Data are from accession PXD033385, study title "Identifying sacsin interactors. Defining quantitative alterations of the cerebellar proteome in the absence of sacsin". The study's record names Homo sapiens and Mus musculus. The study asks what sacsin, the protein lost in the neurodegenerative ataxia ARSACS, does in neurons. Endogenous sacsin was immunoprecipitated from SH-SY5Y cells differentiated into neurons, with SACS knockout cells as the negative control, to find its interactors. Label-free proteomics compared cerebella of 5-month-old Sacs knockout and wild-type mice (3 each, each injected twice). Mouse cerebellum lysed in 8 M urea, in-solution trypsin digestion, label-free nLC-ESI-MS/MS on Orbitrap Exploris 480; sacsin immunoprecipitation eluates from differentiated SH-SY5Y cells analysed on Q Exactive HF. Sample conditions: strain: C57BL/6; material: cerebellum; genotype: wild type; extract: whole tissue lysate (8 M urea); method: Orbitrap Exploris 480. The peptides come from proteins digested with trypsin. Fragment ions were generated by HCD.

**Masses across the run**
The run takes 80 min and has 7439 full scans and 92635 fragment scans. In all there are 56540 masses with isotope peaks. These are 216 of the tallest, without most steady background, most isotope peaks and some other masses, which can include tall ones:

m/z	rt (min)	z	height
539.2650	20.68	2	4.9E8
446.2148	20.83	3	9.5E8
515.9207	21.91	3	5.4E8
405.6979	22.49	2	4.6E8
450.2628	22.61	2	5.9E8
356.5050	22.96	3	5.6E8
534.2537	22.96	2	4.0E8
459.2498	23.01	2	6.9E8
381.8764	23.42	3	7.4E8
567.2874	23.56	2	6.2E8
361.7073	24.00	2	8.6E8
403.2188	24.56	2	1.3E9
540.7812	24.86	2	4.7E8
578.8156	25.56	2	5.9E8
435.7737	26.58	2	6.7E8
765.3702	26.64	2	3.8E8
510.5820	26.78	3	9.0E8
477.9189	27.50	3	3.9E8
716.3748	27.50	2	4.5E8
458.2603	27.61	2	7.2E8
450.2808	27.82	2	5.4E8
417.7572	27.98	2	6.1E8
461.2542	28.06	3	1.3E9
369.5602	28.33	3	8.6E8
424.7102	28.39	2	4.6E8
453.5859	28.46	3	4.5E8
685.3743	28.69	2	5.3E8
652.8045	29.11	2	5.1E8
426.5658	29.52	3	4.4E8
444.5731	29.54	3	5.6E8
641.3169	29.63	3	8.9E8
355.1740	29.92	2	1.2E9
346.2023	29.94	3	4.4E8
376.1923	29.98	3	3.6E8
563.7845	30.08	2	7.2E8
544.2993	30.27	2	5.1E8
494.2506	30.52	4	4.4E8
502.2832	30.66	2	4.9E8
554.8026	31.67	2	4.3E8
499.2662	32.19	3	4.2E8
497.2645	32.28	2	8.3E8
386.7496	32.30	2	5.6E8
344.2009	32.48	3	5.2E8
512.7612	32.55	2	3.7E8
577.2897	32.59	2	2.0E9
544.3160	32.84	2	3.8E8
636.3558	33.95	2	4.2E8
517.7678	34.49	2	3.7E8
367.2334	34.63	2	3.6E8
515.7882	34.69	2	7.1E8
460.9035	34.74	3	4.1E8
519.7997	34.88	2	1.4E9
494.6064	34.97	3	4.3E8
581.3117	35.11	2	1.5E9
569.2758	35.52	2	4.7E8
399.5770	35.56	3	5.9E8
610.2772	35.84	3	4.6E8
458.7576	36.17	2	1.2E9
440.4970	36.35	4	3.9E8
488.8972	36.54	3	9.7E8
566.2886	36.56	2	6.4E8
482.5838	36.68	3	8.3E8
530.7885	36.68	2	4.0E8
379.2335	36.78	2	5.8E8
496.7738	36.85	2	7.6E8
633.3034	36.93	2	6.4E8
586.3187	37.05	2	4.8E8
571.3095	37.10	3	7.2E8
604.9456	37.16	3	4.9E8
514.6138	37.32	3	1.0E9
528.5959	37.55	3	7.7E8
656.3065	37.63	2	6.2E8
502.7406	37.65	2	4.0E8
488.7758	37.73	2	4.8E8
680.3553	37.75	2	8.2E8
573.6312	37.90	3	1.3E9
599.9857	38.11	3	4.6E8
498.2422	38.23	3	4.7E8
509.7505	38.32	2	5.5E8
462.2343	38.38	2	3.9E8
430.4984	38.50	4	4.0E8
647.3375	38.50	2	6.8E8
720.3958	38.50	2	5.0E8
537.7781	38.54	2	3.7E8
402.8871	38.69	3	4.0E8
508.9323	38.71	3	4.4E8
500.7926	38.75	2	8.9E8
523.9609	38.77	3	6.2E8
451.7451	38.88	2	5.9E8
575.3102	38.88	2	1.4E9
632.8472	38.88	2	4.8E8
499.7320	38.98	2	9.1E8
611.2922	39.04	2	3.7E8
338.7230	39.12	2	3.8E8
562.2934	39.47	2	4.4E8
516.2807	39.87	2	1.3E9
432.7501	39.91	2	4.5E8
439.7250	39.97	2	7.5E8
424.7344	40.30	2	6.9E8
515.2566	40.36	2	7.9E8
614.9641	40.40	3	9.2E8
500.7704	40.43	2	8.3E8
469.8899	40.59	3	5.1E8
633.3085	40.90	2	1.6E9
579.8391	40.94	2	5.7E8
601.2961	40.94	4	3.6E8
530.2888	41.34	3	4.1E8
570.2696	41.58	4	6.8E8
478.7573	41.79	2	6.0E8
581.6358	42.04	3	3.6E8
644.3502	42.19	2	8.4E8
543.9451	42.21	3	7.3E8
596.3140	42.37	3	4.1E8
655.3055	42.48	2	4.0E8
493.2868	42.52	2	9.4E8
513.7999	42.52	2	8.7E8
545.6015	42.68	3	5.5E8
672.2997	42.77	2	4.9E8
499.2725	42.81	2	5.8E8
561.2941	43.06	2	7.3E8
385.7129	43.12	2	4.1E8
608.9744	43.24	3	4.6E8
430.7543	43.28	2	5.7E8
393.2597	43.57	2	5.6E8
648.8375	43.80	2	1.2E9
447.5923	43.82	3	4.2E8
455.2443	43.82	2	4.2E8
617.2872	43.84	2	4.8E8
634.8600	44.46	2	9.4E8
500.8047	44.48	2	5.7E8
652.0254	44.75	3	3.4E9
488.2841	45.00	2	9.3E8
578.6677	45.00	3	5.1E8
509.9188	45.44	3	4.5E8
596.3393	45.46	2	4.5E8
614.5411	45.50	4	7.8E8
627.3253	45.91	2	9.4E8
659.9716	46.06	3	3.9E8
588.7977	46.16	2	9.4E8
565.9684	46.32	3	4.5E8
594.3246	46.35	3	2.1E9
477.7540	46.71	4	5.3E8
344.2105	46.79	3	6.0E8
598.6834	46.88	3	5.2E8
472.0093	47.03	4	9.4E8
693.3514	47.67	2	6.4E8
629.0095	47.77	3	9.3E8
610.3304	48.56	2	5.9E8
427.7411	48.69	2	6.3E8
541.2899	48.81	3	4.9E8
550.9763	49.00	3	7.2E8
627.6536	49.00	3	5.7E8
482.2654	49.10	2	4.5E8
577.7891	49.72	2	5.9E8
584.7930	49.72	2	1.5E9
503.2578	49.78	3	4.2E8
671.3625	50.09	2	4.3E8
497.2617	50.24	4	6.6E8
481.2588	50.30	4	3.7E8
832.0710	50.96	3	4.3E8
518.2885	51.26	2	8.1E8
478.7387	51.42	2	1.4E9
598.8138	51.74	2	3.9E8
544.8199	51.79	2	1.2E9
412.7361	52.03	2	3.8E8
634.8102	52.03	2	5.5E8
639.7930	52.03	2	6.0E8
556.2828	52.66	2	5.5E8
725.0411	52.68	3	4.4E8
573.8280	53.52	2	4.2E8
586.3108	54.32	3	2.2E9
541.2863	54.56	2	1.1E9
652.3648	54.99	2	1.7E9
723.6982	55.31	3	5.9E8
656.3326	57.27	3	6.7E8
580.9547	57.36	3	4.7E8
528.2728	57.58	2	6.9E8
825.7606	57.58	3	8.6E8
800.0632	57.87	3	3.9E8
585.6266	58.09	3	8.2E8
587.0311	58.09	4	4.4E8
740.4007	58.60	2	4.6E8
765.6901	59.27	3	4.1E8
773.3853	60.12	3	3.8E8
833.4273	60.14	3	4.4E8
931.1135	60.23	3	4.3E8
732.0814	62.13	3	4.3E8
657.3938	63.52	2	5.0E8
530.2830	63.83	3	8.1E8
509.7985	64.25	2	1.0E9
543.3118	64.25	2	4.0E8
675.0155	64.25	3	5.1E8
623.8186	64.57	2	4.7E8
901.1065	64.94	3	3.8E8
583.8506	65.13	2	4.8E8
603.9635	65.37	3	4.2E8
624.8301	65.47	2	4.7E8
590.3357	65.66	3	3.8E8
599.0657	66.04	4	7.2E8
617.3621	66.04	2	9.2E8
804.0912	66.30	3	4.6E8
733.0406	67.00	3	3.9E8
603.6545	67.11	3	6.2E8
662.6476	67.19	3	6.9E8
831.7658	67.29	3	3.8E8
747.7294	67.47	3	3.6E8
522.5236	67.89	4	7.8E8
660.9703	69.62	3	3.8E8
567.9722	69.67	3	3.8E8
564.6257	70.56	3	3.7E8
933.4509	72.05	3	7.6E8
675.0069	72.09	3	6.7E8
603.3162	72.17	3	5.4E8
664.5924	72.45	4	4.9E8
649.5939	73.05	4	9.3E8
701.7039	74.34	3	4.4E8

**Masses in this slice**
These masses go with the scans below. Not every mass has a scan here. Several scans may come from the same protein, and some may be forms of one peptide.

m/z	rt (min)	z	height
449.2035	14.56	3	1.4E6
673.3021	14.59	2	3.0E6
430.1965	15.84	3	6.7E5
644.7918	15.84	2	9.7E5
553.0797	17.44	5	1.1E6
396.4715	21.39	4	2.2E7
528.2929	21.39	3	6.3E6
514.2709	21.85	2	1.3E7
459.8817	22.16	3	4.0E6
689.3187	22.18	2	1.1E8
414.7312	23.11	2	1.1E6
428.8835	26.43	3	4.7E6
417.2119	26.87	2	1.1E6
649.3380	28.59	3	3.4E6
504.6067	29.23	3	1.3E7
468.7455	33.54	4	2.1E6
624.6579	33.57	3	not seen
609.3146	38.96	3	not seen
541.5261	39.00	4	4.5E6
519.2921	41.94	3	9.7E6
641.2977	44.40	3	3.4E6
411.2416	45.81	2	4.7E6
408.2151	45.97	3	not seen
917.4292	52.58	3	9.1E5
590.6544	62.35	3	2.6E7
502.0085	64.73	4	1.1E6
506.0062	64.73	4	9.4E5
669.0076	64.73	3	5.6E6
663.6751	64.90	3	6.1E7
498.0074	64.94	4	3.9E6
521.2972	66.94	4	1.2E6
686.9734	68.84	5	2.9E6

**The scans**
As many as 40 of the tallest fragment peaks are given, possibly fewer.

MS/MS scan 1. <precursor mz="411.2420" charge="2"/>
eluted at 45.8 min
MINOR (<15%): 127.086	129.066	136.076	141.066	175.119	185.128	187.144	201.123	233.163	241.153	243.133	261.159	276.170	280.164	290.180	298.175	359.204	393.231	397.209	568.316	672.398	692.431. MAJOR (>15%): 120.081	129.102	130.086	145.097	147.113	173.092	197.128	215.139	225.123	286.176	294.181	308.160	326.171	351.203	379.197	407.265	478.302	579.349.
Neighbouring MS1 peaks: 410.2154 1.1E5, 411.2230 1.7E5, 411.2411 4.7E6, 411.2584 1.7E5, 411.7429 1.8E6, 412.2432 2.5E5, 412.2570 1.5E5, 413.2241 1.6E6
Assignment: ELTALFK
Certainty: 99%
From: Arf-GAP with SH3 domain, ANK repeat and PH domain-containing protein 2 (Asap2, Q7SIG6)
Interpreted peaks: 120.08 = immonium F, 129.10 = y1-H2O, 130.09 = y1-NH3, 145.10 = int(TA-CO), 147.11 = y1, 173.09 = int(TA), 185.13 = int(AL), 215.14 = a2, 225.12 = b2-H2O, 233.16 = int(LF-CO), 243.13 = b2, 261.16 = int(LF), 276.17 = y2-H2O, 286.18 = int(LTA), 290.18 = y5²⁺, 294.18 = y2, 326.17 = b3-H2O, 397.21 = b4-H2O, 407.27 = y3, 478.30 = y4, 579.35 = y5, 692.43 = y6

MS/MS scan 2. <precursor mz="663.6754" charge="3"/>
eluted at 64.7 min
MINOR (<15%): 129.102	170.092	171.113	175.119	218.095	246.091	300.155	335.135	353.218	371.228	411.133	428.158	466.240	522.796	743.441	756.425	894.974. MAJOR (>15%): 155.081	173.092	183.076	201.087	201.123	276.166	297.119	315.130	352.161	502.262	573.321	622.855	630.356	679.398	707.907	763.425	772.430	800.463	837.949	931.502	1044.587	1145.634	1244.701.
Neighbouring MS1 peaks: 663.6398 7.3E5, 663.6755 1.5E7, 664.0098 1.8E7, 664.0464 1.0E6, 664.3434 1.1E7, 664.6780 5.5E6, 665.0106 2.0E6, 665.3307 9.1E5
Assignment: EANMEGIVTIMGLKPETR
Certainty: 99%
From: Neural cell adhesion molecule 1 (Ncam1, P13595)
Interpreted peaks: 171.11 = int(GI), 173.09 = a2, 175.12 = y1, 183.08 = b2-H2O, 201.09 = b2, 201.12 = int(VT), 218.10 = int(NM-CO), 246.09 = int(NM), 276.17 = y2, 297.12 = b3-H2O, 300.16 = int(EGI), 315.13 = b3, 371.23 = int(GIVT), 428.16 = b4-H2O, 502.26 = y4, 522.80 = y9²⁺, 573.32 = y10²⁺, 622.86 = y11²⁺, 630.36 = y5, 679.40 = y12²⁺, 707.91 = y13²⁺, 743.44 = y6, 763.43 = y14-H2O²⁺, 772.43 = y14²⁺, 800.46 = y7, 837.95 = y15²⁺, 894.97 = y16²⁺, 931.50 = y8, 1044.59 = y9, 1145.63 = y10, 1244.70 = y11

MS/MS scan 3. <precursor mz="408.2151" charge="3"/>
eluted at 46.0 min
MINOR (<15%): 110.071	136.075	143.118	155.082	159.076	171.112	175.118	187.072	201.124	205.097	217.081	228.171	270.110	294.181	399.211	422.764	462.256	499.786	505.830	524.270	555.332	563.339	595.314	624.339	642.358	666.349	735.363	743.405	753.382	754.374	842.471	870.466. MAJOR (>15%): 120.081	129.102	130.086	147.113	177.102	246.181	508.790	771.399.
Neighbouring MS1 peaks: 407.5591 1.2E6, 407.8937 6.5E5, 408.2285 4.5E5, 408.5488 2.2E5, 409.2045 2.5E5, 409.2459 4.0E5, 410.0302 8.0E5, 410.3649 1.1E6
Assignment: GLGEISAATEFK
Certainty: 99%
From: Neural cell adhesion molecule 1 (Ncam1, P13595)
Interpreted peaks: 120.08 = immonium F, 129.10 = y1-H2O, 130.09 = y1-NH3, 143.12 = a2, 147.11 = y1, 171.11 = b2, 294.18 = y2, 524.27 = y4, 595.31 = y5, 666.35 = y6, 735.36 = y7-H2O, 753.38 = y7

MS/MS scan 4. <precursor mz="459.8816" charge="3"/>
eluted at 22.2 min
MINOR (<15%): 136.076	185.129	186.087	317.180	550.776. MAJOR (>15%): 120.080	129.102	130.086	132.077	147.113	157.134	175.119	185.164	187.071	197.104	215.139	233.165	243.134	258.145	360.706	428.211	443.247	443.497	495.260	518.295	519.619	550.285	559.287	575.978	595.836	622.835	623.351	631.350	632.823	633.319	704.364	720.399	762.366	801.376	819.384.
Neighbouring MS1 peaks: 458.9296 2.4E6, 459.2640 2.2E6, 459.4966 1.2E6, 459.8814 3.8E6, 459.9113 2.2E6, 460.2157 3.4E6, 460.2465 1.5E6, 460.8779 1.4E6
Assignment: LEGQMGEDGNSIK
Certainty: 99%
From: Neural cell adhesion molecule 1 (Ncam1, P13595)
Interpreted peaks: 129.10 = y1-H2O, 130.09 = y1-NH3, 147.11 = y1, 215.14 = a2, 243.13 = b2, 428.21 = b4, 518.30 = y5, 633.32 = y6, 762.37 = y7, 801.38 = y8-H2O, 819.38 = y8

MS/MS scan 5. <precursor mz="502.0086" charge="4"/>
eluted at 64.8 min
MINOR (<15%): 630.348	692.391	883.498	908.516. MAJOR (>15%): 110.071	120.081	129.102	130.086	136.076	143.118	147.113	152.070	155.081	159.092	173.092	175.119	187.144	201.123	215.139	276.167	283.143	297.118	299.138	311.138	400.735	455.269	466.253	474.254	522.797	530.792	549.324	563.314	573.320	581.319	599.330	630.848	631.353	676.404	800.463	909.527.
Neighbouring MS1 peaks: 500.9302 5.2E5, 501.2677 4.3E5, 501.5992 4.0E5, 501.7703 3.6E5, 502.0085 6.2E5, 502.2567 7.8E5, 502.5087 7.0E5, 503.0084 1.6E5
Against scan 2, the neutral mass is about 16.00 Da heavier. Recurring here: scan 2's y1, y2 and y7. Shifted by that mass, divided by the ion's charge: that scan's y9²⁺ to 530.79, y10²⁺ to 581.32, y11²⁺ to 630.85.
Assignment: EANMEGIVTIM[+15.9949]GLKPETR
Certainty: 80%
Competing matches: EANM[+15.9949]EGIVTIMGLKPETR (prob. 5%)
From: Neural cell adhesion molecule 1 (Ncam1, P13595)
Interpreted peaks (best match): 173.09 = a2, 175.12 = y1, 276.17 = y2, 297.12 = b3-H2O, 400.74 = y7²⁺, 474.25 = y8²⁺, 530.79 = y9²⁺, 581.32 = y10²⁺, 630.85 = y11²⁺, 631.35 = y11²⁺ iso1, 800.46 = y7, 883.50 = y8-CH4SO

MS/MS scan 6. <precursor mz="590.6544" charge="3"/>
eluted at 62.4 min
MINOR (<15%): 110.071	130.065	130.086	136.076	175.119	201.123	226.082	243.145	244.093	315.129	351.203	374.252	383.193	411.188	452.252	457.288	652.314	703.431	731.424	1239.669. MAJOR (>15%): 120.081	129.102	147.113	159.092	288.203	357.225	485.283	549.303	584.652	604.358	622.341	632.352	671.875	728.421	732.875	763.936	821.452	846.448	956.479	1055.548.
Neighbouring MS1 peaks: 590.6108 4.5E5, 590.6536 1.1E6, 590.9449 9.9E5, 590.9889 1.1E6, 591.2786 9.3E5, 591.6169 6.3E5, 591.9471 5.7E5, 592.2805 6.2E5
Assignment: QDALVSLRQQLDDLR
Certainty: 99%
From: Protein RUFY3 (Rufy3, Q9D394)
Interpreted peaks: 175.12 = y1, 201.12 = int(SL), 226.08 = b2-H2O, 244.09 = b2, 288.20 = y2, 315.13 = b3, 357.23 = int(SLR), 411.19 = b4-NH3, 485.28 = int(SLRQ), 584.65 = precursor-H2O³⁺, 622.34 = y10²⁺, 671.88 = y11²⁺, 728.42 = y12²⁺, 732.88 = b13-H2O²⁺, 763.94 = y13²⁺, 821.45 = y14²⁺

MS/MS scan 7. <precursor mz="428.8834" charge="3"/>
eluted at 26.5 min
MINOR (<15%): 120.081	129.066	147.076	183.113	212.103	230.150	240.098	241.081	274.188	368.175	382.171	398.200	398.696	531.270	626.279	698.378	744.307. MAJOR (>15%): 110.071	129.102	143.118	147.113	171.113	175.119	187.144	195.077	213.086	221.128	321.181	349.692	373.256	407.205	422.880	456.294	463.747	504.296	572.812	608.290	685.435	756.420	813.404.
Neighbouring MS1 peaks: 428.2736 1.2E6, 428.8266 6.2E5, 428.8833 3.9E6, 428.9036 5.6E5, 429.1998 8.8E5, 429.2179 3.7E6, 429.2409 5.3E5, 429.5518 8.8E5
Assignment: QETLDGHMVVR
Certainty: 99%
From: a variant or close relative of Neural cell adhesion molecule 1 (Ncam1, P13595)
Interpreted peaks: 110.07 = immonium H, 175.12 = y1, 240.10 = b2-H2O, 241.08 = b2-NH3, 274.19 = y2, 321.18 = y5²⁺, 349.69 = y6²⁺, 368.18 = int(HMV), 373.26 = y3, 382.17 = b7-H2O²⁺, 398.20 = y7-H2O²⁺, 398.70 = y7-NH3²⁺, 407.21 = y7²⁺, 422.88 = precursor-H2O³⁺, 463.75 = y8²⁺, 504.30 = y4, 626.28 = b6-H2O, 698.38 = y6, 813.40 = y7

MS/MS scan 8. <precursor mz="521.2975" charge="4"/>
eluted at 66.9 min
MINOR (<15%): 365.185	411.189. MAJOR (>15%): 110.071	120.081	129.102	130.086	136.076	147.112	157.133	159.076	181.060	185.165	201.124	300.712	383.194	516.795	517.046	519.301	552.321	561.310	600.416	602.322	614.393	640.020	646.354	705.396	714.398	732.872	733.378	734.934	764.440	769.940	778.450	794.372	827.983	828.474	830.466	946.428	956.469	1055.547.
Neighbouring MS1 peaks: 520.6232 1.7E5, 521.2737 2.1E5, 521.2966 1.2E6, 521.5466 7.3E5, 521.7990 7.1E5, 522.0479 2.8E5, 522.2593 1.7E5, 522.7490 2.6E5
Compared with scan 6, this peptide measures about 312.22 Da heavier. Shifted by that mass, divided by the ion's charge: that scan's y2 to 600.42 (y5 here), y10²⁺ to 778.45 (y13²⁺ here), y11²⁺ to 827.98 (y14²⁺ here).
Assignment: QDALVSLRQQLDDLRALK
Certainty: 90%
From: Protein RUFY3 (Rufy3, Q9D394)
Interpreted peaks: 129.10 = y1-H2O, 130.09 = y1-NH3, 147.11 = y1, 201.12 = int(SL), 300.71 = y5²⁺, 411.19 = b4-NH3, 516.80 = precursor-H2O⁴⁺, 517.05 = precursor-NH3⁴⁺, 519.30 = y13³⁺, 552.32 = y14³⁺, 561.31 = b10-H2O²⁺, 600.42 = y5, 732.87 = b13-H2O²⁺, 733.38 = b13-NH3²⁺, 734.93 = y12²⁺, 769.94 = y13-NH3²⁺, 778.45 = y13²⁺, 827.98 = y14²⁺, 830.47 = y7

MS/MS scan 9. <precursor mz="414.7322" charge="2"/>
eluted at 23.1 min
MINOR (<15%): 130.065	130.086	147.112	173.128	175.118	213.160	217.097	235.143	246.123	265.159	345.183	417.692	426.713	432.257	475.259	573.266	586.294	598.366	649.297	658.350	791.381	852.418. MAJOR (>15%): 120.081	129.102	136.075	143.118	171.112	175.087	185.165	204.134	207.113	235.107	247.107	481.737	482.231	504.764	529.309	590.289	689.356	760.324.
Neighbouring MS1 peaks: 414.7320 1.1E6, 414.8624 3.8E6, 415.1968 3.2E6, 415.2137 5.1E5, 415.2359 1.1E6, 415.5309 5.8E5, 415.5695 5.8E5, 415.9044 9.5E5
Assignment: GIEPGSLR
Certainty: 75%
From: Ras GTPase-activating protein 1 (RASA1, P20936, Homo sapiens), if the peptide is right
Interpreted peaks: 143.12 = a2, 171.11 = b2, 175.12 = y1, 265.16 = y5²⁺, 432.26 = y4, 529.31 = y5, 658.35 = y6
Looks chimeric with: DFQYVDRDGK [z=3] - 147.11 = y1, 204.13 = y2, 475.26 = y4, 590.29 = y5, 689.36 = y6, 852.42 = y7

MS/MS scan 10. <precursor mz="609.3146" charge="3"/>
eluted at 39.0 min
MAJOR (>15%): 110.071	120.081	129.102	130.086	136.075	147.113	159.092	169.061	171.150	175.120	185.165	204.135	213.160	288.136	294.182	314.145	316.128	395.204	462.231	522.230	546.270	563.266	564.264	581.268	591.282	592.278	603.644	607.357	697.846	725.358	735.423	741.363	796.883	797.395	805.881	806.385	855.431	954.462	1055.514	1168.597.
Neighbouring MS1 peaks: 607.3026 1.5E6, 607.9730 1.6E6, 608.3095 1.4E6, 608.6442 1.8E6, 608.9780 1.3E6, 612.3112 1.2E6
Assignment: RTLQYYEHQVIGYR
Certainty: 90%
From: Guanylate cyclase soluble subunit alpha-2 (Gucy1a2, F8VQK3)
Interpreted peaks: 110.07 = immonium H, 136.08 = immonium Y, 175.12 = y1, 395.20 = y3, 546.27 = b8²⁺, 603.64 = precursor-NH3³⁺, 607.36 = y5, 735.42 = y6, 954.46 = b7

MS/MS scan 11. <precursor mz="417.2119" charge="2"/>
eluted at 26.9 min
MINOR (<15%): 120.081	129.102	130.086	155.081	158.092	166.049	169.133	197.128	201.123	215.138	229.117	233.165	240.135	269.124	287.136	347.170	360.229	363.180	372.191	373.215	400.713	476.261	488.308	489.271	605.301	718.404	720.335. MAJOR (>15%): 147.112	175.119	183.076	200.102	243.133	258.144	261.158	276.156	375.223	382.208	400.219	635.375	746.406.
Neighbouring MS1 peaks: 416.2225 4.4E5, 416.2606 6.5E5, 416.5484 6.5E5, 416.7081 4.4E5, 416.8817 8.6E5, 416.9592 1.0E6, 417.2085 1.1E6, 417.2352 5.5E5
Assignment: LDELMGR
Certainty: 98%
From: Guanylate cyclase soluble subunit alpha-2 (Gucy1a2, F8VQK3) (or a close relative)
Interpreted peaks: 158.09 = y1-NH3, 175.12 = y1, 201.12 = a2, 229.12 = b2, 363.18 = y3, 476.26 = y4, 605.30 = y5, 720.34 = y6

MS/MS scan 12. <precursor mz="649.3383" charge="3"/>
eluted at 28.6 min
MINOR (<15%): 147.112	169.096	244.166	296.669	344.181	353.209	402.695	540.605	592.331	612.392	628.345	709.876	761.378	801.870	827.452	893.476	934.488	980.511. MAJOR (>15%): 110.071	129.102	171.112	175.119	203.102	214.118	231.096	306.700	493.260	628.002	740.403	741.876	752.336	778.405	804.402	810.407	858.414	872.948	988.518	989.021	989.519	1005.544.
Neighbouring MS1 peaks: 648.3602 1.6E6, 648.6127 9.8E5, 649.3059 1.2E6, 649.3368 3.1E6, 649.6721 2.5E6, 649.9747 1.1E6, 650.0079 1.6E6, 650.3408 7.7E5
Assignment: VNIHGGAVSLGHPIGM[+15.9949]SGAR
Certainty: 90%
From: Acetyl-CoA acetyltransferase, mitochondrial (Acat1, Q8QZT1)
Interpreted peaks: 110.07 = immonium H, 175.12 = y1, 214.12 = b2, 540.61 = y17³⁺, 628.00 = precursor-CH4SO³⁺, 709.88 = y16-CH4SO²⁺, 740.40 = y8-CH4SO, 741.88 = y16²⁺, 778.41 = y17-CH4SO²⁺, 804.40 = y8, 810.41 = y17²⁺, 934.49 = y10-CH4SO, 988.52 = b11-NH3, 1005.54 = b11

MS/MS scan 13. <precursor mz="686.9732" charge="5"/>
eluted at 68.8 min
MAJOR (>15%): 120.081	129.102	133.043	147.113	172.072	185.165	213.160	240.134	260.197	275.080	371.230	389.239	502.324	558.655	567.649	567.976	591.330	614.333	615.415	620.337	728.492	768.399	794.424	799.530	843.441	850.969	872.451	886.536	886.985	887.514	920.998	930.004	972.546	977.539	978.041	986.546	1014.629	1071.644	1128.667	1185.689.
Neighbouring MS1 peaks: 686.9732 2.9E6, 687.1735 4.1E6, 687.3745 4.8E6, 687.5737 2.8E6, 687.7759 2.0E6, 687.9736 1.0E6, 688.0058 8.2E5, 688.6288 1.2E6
Assignment: IVVHMAHALKPGEFGLASIC[+57.0215]NGGGGASALLIEKL
Certainty: 99%
From: Acetyl-CoA acetyltransferase, mitochondrial (Acat1, Q8QZT1)
Interpreted peaks: 120.08 = immonium F, 133.04 = immonium C(cam), 172.07 = int(NG), 185.17 = a2, 213.16 = b2, 260.20 = y2, 275.08 = int(C[+57.0215]N), 371.23 = y3-H2O, 389.24 = y3, 502.32 = y4, 567.65 = b16³⁺, 591.33 = b17³⁺, 620.34 = b18³⁺, 728.49 = y6, 768.40 = b22³⁺, 794.42 = b15²⁺, 799.53 = y7, 850.97 = b16²⁺, 921.00 = b18-H2O²⁺, 930.00 = b18²⁺, 972.55 = b9, 977.54 = b19-H2O²⁺, 978.04 = b19-NH3²⁺, 986.55 = b19²⁺, 1014.63 = y10, 1071.64 = y11, 1128.67 = y12, 1185.69 = y13

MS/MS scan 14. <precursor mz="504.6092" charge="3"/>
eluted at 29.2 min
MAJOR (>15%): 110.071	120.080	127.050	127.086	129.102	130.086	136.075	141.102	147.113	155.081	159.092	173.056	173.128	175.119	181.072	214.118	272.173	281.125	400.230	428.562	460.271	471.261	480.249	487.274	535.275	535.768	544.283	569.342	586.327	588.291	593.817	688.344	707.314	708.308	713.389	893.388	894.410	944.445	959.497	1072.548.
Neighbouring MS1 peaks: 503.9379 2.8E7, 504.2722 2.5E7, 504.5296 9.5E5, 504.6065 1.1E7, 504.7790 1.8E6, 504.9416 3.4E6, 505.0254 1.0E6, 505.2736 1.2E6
Assignment: VNLIKQDDGGSPIR
Certainty: 90%
From: Neural cell adhesion molecule 1 (Ncam1, P13595)
Interpreted peaks: 175.12 = y1, 214.12 = b2, 586.33 = y6, 944.45 = y9, 1072.55 = y10

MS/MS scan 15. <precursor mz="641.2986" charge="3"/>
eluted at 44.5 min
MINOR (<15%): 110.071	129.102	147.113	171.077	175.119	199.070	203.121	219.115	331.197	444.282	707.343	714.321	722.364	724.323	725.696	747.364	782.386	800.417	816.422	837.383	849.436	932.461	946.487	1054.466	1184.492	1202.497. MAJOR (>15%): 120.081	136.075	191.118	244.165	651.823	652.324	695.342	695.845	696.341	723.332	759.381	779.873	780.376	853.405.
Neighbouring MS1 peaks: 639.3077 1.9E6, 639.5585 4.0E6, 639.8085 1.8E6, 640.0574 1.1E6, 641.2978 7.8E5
Assignment: ESFLYRSDSDYDLSPK
Certainty: 99%
From: 3',5'-cyclic-AMP phosphodiesterase 4B (PDE4B, Q07343, Homo sapiens) (or a close relative)
Interpreted peaks: 120.08 = immonium F, 129.10 = y1-H2O, 136.08 = immonium Y, 147.11 = y1, 199.07 = b2-H2O, 244.17 = y2, 331.20 = y3, 444.28 = y4, 714.32 = y12-H2O²⁺, 722.36 = y6, 723.33 = y12²⁺, 779.87 = y13²⁺, 780.38 = y13²⁺ iso1, 853.41 = y14²⁺

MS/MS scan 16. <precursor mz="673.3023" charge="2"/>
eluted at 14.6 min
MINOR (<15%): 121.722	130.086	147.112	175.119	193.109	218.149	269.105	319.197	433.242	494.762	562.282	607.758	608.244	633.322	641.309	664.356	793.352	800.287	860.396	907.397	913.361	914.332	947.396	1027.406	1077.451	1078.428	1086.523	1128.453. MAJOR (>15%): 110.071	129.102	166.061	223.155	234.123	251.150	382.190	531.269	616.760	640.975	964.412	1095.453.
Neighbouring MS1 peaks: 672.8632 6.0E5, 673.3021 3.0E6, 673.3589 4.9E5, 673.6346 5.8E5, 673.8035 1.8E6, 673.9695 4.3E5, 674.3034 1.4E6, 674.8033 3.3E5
Assignment: IHMGNC[+57.0215]AENTAK
Certainty: 99%
From: Acetyl-CoA acetyltransferase, mitochondrial (Acat1, Q8QZT1)
Interpreted peaks: 110.07 = immonium H, 129.10 = y1-H2O, 130.09 = y1-NH3, 147.11 = y1, 218.15 = y2, 223.16 = a2, 251.15 = b2, 269.11 = int(HM), 319.20 = y3, 382.19 = b3, 433.24 = y4, 562.28 = y5, 607.76 = y11-H2O²⁺, 608.24 = y11-NH3²⁺, 616.76 = y11²⁺, 633.32 = y6, 793.35 = y7, 907.40 = y8, 913.36 = b8, 964.41 = y9, 1027.41 = b9, 1077.45 = y10-H2O, 1078.43 = y10-NH3, 1095.45 = y10, 1128.45 = b10

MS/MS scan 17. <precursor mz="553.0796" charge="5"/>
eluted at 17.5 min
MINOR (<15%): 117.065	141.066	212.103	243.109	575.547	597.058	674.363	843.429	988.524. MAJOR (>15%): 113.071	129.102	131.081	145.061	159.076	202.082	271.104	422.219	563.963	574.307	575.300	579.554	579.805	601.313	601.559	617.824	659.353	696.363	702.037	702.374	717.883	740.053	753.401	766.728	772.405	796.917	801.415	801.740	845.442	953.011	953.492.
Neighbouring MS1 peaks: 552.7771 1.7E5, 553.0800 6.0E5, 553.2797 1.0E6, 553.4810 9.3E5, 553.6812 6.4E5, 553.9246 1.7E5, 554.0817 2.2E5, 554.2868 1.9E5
Assignment: ASGGSSPNQASKPSASLSSHNRPPVQGR
Certainty: 99%
From: Synapsin-3 (Syn3, Q8JZP2)
Interpreted peaks: 117.07 = int(SG-CO), 131.08 = a2, 141.07 = b2-H2O, 145.06 = int(SG), 159.08 = b2, 202.08 = int(SGG), 212.10 = int(PN), 243.11 = int(NQ), 563.96 = y16³⁺, 574.31 = y10²⁺, 617.82 = y11²⁺, 659.35 = y19³⁺, 674.36 = y12²⁺, 702.04 = y20³⁺, 702.37 = y20³⁺ iso1, 717.88 = y13²⁺, 740.05 = y21³⁺, 753.40 = y14²⁺, 772.41 = y22³⁺, 796.92 = y15²⁺, 801.42 = y23³⁺, 845.44 = y16²⁺, 953.01 = y18²⁺, 988.52 = y19²⁺

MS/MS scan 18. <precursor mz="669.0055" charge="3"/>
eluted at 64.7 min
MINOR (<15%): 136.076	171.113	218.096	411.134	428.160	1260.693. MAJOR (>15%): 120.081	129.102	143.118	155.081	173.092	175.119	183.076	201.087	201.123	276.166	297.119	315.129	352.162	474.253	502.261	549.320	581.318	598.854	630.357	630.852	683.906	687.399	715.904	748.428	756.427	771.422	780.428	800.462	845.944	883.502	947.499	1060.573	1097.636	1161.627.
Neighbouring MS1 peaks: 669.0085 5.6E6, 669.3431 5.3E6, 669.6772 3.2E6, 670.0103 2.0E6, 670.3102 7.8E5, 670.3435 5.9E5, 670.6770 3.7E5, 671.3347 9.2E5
Compared with scan 2, the neutral mass is about 15.99 Da heavier. Shared peaks include that scan's b2, b3, y1, y2, y4, y5 and y7. Shifted by that mass, divided by the ion's charge: scan 2's y8 to 947.50, y9 to 1060.57, y10 to 1161.63, y10²⁺ to 581.32, y11 to 1260.69.
Assignment: EANMEGIVTIM[+15.9949]GLKPETR
Certainty: 99%
From: Neural cell adhesion molecule 1 (Ncam1, P13595)
Interpreted peaks: 143.12 = int(GI-CO), 171.11 = int(GI), 173.09 = a2, 175.12 = y1, 183.08 = b2-H2O, 201.09 = b2, 201.12 = int(VT), 276.17 = y2, 297.12 = b3-H2O, 315.13 = b3, 428.16 = b4-H2O, 474.25 = y8²⁺, 502.26 = y4, 549.32 = y10-CH4SO²⁺, 581.32 = y10²⁺, 598.85 = y11-CH4SO²⁺, 630.36 = y5, 630.85 = y11²⁺, 683.91 = y13-CH4SO²⁺, 687.40 = y12²⁺, 715.90 = y13²⁺, 748.43 = y14-CH4SO²⁺, 771.42 = y14-H2O²⁺, 780.43 = y14²⁺, 800.46 = y7, 845.94 = y15²⁺, 883.50 = y8-CH4SO, 947.50 = y8, 1060.57 = y9, 1097.64 = y10-CH4SO, 1161.63 = y10, 1260.69 = y11

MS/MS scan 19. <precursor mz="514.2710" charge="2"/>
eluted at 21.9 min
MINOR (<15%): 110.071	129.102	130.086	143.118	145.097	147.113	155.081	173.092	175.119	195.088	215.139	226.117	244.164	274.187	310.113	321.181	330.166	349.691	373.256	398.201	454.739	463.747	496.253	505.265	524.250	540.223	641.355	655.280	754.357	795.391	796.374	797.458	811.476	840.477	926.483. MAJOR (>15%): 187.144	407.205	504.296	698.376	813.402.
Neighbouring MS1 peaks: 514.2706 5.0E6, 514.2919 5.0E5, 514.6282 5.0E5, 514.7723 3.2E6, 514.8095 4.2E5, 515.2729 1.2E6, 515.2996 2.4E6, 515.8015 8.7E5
Relative to scan 7, this peptide measures about 257.10 Da lighter. Shared peaks include scan 7's y3, y4, y5²⁺, y6, y6²⁺, y7, y7²⁺ and y8²⁺.
Assignment: TLDGHMVVR
Certainty: 99%
From: Neural cell adhesion molecule 1 (Ncam1, P13595)
Interpreted peaks: 110.07 = immonium H, 175.12 = y1, 187.14 = a2, 195.09 = int(GH), 215.14 = b2, 274.19 = y2, 310.11 = int(DGH), 321.18 = y5²⁺, 330.17 = b3, 349.69 = y6²⁺, 373.26 = y3, 398.20 = y7-H2O²⁺, 407.21 = y7²⁺, 454.74 = y8-H2O²⁺, 463.75 = y8²⁺, 496.25 = a5, 504.30 = y4, 505.27 = precursor-H2O²⁺, 524.25 = b5, 641.36 = y5, 655.28 = b6, 698.38 = y6, 754.36 = b7, 795.39 = y7-H2O, 796.37 = y7-NH3, 813.40 = y7, 926.48 = y8

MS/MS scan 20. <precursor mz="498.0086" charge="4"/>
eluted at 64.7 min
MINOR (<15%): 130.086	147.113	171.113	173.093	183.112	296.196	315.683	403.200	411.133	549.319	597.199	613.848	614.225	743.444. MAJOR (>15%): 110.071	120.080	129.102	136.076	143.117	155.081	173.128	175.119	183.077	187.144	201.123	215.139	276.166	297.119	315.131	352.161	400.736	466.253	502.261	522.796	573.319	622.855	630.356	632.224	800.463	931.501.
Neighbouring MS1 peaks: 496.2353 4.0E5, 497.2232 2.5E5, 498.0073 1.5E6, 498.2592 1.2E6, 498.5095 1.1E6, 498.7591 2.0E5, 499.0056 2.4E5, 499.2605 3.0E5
The same neutral mass as scan 2, at another charge and at about the same time. The peaks in common include scan 2's y4, y5, y6, y7, y8, y9²⁺, y10²⁺ and y11²⁺.
Assignment: EANMEGIVTIMGLKPETR
Certainty: 99%
From: Neural cell adhesion molecule 1 (Ncam1, P13595)
Interpreted peaks: 143.12 = int(GI-CO), 171.11 = int(GI), 173.09 = a2, 173.13 = int(VT-CO), 175.12 = y1, 183.08 = b2-H2O, 183.11 = int(VT-H2O), 187.14 = int(TI-CO), 201.12 = int(VT), 215.14 = int(TI), 276.17 = y2, 297.12 = b3-H2O, 315.13 = b3, 315.68 = y5²⁺, 400.74 = y7²⁺, 403.20 = int(TIMG), 466.25 = y8²⁺, 502.26 = y4, 522.80 = y9²⁺, 573.32 = y10²⁺, 613.85 = y11-H2O²⁺, 614.23 = b6-H2O, 622.86 = y11²⁺, 630.36 = y5, 743.44 = y6, 800.46 = y7, 931.50 = y8

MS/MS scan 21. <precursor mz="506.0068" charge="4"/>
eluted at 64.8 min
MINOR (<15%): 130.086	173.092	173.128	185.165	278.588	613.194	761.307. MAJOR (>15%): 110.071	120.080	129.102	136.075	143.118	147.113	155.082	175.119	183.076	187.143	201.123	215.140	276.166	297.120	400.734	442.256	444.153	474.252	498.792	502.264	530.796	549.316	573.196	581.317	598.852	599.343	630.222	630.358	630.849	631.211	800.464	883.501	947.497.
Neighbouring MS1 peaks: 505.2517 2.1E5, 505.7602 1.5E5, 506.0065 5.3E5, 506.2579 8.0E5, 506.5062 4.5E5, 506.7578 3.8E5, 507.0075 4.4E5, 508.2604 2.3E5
Against scan 18, the neutral mass is about 16.00 Da heavier. Recurring here: that scan's y2, y4, y5, y7, y8, y8²⁺, y10²⁺ and y11²⁺.
Assignment: EANM[+15.9949]EGIVTIM[+15.9949]GLKPETR
Certainty: 99%
From: Neural cell adhesion molecule 1 (Ncam1, P13595)
Interpreted peaks: 173.09 = a2, 173.13 = int(VT-CO), 175.12 = y1, 183.08 = b2-H2O, 187.14 = int(TI-CO), 201.12 = int(VT), 215.14 = int(TI), 276.17 = y2, 297.12 = b3-H2O, 400.73 = y7²⁺, 442.26 = y8-CH4SO²⁺, 444.15 = b4-H2O, 474.25 = y8²⁺, 498.79 = y9-CH4SO²⁺, 502.26 = y4, 530.80 = y9²⁺, 549.32 = y10-CH4SO²⁺, 573.20 = b5-H2O, 581.32 = y10²⁺, 598.85 = y11-CH4SO²⁺, 630.22 = b6-H2O, 630.36 = y5, 630.85 = y11²⁺, 761.31 = b7, 800.46 = y7, 883.50 = y8-CH4SO, 947.50 = y8

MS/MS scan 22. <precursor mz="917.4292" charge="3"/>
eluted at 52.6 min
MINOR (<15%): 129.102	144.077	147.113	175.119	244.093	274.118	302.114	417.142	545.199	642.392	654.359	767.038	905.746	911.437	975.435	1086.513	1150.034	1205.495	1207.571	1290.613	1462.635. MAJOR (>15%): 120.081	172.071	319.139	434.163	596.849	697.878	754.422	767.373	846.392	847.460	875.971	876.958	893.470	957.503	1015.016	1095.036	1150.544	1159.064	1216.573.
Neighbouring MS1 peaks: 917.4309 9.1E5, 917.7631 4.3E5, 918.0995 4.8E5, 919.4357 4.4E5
Assignment: NGFDQC[+57.0215]DYGWLSDASVRHPVTVAR
Certainty: 99%
From: Versican core protein (Vcan, Q62059)
Interpreted peaks: 120.08 = immonium F, 144.08 = a2, 172.07 = b2, 175.12 = y1, 244.09 = int(DQ), 302.11 = b3-NH3, 319.14 = b3, 417.14 = b4-NH3, 434.16 = b4, 545.20 = b5-NH3, 596.85 = y11²⁺, 642.39 = y6, 654.36 = y12²⁺, 697.88 = y13²⁺, 754.42 = y14²⁺, 847.46 = y15²⁺, 875.97 = y16²⁺, 957.50 = y17²⁺, 1015.02 = y18²⁺, 1086.51 = y19-NH3²⁺, 1095.04 = y19²⁺, 1150.54 = y20-NH3²⁺, 1159.06 = y20²⁺, 1207.57 = y21-H2O²⁺, 1216.57 = y21²⁺
Looks chimeric with: LGQHVVGMAPLSVGSLDDEPGGETETR [z=3] - 846.39 = y8, 893.47 = b9, 975.44 = y9, 1205.50 = y11, 1462.64 = y14

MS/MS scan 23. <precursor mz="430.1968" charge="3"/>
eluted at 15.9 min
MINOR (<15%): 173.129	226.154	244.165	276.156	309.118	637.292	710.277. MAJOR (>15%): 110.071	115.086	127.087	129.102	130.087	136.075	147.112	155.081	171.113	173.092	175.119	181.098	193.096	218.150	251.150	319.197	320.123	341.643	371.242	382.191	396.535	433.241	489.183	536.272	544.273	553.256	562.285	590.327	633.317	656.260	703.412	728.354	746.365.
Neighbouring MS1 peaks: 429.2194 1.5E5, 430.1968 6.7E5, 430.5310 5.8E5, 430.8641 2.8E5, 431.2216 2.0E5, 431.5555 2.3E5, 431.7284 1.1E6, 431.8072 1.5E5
Compared with scan 16, this peptide measures about 57.02 Da lighter. Shared peaks include scan 16's b2, b3, y1, y2, y3, y4, y5 and y6.
Assignment: IHMGNCAENTAK
Certainty: 99%
From: Acetyl-CoA acetyltransferase, mitochondrial (Acat1, Q8QZT1)
Interpreted peaks: 110.07 = immonium H, 129.10 = y1-H2O, 130.09 = y1-NH3, 147.11 = y1, 155.08 = int(TA-H2O), 173.09 = int(TA), 218.15 = y2, 251.15 = b2, 319.20 = y3, 320.12 = b6-NH3²⁺, 382.19 = b3, 433.24 = y4, 544.27 = y5-H2O, 553.26 = b5, 562.29 = y5, 633.32 = y6, 656.26 = b6, 710.28 = b7-NH3

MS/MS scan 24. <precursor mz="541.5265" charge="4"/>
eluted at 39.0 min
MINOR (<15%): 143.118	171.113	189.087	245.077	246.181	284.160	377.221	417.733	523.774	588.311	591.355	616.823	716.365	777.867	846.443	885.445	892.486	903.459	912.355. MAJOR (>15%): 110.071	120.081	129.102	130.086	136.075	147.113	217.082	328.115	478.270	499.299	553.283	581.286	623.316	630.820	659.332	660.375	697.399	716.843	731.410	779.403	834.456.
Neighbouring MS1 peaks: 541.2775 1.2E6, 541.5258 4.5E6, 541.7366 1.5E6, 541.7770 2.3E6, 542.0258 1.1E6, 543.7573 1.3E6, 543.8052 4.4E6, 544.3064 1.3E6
Assignment: GRVSVPTHPDDVGDAS[-18.0106]LTMVK
Certainty: 90%
From: Versican core protein (Vcan, Q62059)
Interpreted peaks: 110.07 = immonium H, 129.10 = y1-H2O, 130.09 = y1-NH3, 147.11 = y1, 246.18 = y2, 284.16 = int(SVP), 328.12 = int(PDD), 377.22 = y3, 417.73 = b8²⁺, 478.27 = y4, 499.30 = b5, 523.77 = b10²⁺, 581.29 = b11²⁺, 591.36 = y5, 630.82 = b12²⁺, 659.33 = b13²⁺, 660.38 = y6, 697.40 = b7, 716.84 = b14²⁺, 731.41 = y7, 777.87 = b16-H2O²⁺, 834.46 = b8, 846.44 = y8, 885.45 = y9-H2O, 903.46 = y9

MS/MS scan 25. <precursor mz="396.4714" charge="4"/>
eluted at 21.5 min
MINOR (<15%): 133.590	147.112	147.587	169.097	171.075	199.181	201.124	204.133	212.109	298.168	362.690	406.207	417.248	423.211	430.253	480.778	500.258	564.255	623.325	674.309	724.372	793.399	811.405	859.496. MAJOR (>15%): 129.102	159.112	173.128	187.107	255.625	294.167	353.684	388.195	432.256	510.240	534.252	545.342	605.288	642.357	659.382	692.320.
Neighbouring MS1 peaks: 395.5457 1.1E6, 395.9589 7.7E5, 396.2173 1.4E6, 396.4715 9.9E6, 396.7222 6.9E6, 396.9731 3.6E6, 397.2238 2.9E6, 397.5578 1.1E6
Assignment: RHESLTSLNLERK
Certainty: 99%
From: Protein FAM162A (Fam162a, Q9D6U8)
Interpreted peaks: 129.10 = y1-H2O, 147.11 = y1, 147.59 = b2²⁺, 173.13 = int(SL-CO), 201.12 = int(SL), 212.11 = b3²⁺, 255.63 = b4²⁺, 294.17 = b2, 353.68 = b6-H2O²⁺, 362.69 = b6²⁺, 406.21 = b7²⁺, 423.21 = b3, 430.25 = y7²⁺, 432.26 = y3, 480.78 = y8²⁺, 510.24 = b4, 545.34 = y4, 623.33 = b5, 642.36 = y5-NH3, 659.38 = y5, 724.37 = b6, 793.40 = b7-H2O, 811.41 = b7, 859.50 = y7

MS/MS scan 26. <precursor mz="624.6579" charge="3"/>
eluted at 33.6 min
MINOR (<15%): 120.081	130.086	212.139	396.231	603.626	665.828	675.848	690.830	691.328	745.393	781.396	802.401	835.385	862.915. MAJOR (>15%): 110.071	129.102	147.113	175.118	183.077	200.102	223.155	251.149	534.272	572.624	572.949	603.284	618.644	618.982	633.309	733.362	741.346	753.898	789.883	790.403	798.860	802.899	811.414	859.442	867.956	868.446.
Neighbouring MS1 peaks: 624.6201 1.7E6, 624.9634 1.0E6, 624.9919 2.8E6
Assignment: HIDFSLRSPYGGGRPGR
Certainty: 90%
From: Small ribosomal subunit protein uS4 (Rps9, Q6ZWN5)
Interpreted peaks: 110.07 = immonium H, 120.08 = immonium F, 175.12 = y1, 223.16 = a2, 251.15 = b2, 618.98 = precursor-NH3³⁺, 665.83 = b12²⁺, 753.90 = y14²⁺, 802.90 = y15-NH3²⁺, 811.41 = y15²⁺, 859.44 = y16-NH3²⁺, 867.96 = y16²⁺

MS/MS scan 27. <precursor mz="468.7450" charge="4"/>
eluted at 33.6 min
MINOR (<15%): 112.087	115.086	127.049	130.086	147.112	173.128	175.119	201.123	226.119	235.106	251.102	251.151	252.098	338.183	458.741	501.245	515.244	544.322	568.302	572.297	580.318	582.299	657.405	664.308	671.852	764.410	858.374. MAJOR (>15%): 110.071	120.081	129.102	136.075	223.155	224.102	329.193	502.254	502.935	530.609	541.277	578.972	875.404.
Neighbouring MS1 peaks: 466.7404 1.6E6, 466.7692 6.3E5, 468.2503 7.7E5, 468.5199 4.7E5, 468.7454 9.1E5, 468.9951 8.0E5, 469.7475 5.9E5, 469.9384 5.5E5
Assignment: HIDFSLRSPYGGGRPGR
Certainty: 99%
From: Small ribosomal subunit protein uS4 (Rps9, Q6ZWN5)
Interpreted peaks: 110.07 = immonium H, 112.09 = immonium R-NH3, 120.08 = immonium F, 136.08 = immonium Y, 173.13 = int(SL-CO), 175.12 = y1, 201.12 = int(SL), 223.16 = a2, 235.11 = int(FS), 251.15 = b2, 329.19 = y3, 338.18 = a3, 458.74 = y9²⁺, 502.25 = y10²⁺, 502.94 = y14³⁺, 541.28 = y15³⁺, 578.97 = y16³⁺, 671.85 = y13-NH3²⁺

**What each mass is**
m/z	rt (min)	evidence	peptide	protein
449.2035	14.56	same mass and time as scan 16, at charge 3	IHMGNC[+57.0215]AENTAK	Acat1
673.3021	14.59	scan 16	IHMGNC[+57.0215]AENTAK	Acat1
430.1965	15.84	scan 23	IHMGNCAENTAK	Acat1
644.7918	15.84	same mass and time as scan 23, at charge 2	IHMGNCAENTAK	Acat1
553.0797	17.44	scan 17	ASGGSSPNQASKPSASLSSHNRPPVQGR	Syn3
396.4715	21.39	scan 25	RHESLTSLNLERK	Fam162a
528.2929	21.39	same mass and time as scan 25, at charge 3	RHESLTSLNLERK	Fam162a
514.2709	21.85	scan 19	TLDGHMVVR	Ncam1
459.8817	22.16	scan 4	LEGQMGEDGNSIK	Ncam1
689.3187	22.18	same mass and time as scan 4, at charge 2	LEGQMGEDGNSIK	Ncam1
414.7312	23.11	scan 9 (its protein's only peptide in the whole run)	GIEPGSLR (uncertain)	RASA1, if the peptide is right (rests on one peptide)
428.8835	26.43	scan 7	QETLDGHMVVR	a variant or close relative of Ncam1
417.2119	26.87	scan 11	LDELMGR	Gucy1a2 (or a close relative)
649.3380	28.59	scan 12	VNIHGGAVSLGHPIGM[+15.9949]SGAR	Acat1
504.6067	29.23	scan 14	VNLIKQDDGGSPIR	Ncam1
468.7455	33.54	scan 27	HIDFSLRSPYGGGRPGR	Rps9
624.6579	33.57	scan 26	HIDFSLRSPYGGGRPGR	Rps9
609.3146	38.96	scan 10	RTLQYYEHQVIGYR	Gucy1a2
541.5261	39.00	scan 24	GRVSVPTHPDDVGDAS[-18.0106]LTMVK	Vcan
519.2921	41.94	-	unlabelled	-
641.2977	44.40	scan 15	ESFLYRSDSDYDLSPK	PDE4B (or a close relative)
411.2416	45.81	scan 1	ELTALFK	Asap2
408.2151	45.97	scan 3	GLGEISAATEFK	Ncam1
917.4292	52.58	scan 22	NGFDQC[+57.0215]DYGWLSDASVRHPVTVAR	Vcan
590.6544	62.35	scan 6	QDALVSLRQQLDDLR	Rufy3
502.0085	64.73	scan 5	EANMEGIVTIM[+15.9949]GLKPETR (site uncertain)	Ncam1
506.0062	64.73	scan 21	EANM[+15.9949]EGIVTIM[+15.9949]GLKPETR	Ncam1
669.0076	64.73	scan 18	EANMEGIVTIM[+15.9949]GLKPETR	Ncam1
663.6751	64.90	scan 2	EANMEGIVTIMGLKPETR	Ncam1
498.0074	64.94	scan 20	EANMEGIVTIMGLKPETR	Ncam1
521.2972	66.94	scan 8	QDALVSLRQQLDDLRALK	Rufy3
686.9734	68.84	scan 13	IVVHMAHALKPGEFGLASIC[+57.0215]NGGGGASALLIEKL	Acat1

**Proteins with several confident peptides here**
- Scans 2, 3, 4, 5, 7, 14, 18, 19, 20 and 21: 6 peptides of Neural cell adhesion molecule 1 (Ncam1, P13595) or of its close relatives.
- Scans 6 and 8: 2 peptides of Protein RUFY3 (Rufy3, Q9D394). These scans cover residues 388-405 of its 469 residues.
- Scans 10 and 11: 2 peptides of Guanylate cyclase soluble subunit alpha-2 (Gucy1a2, F8VQK3). These scans cover residues 109-122 and 428-434 of its 730 residues. 1 of the peptides could also come from a close relative.
- Scans 12, 13, 16 and 23: 3 peptides of Acetyl-CoA acetyltransferase, mitochondrial (Acat1, Q8QZT1). These scans cover residues 188-199 and 371-424 of its 424 residues.
- Scans 22 and 24: 2 peptides of Versican core protein (Vcan, Q62059). These scans cover residues 99-119 and 289-312 of its 3357 residues.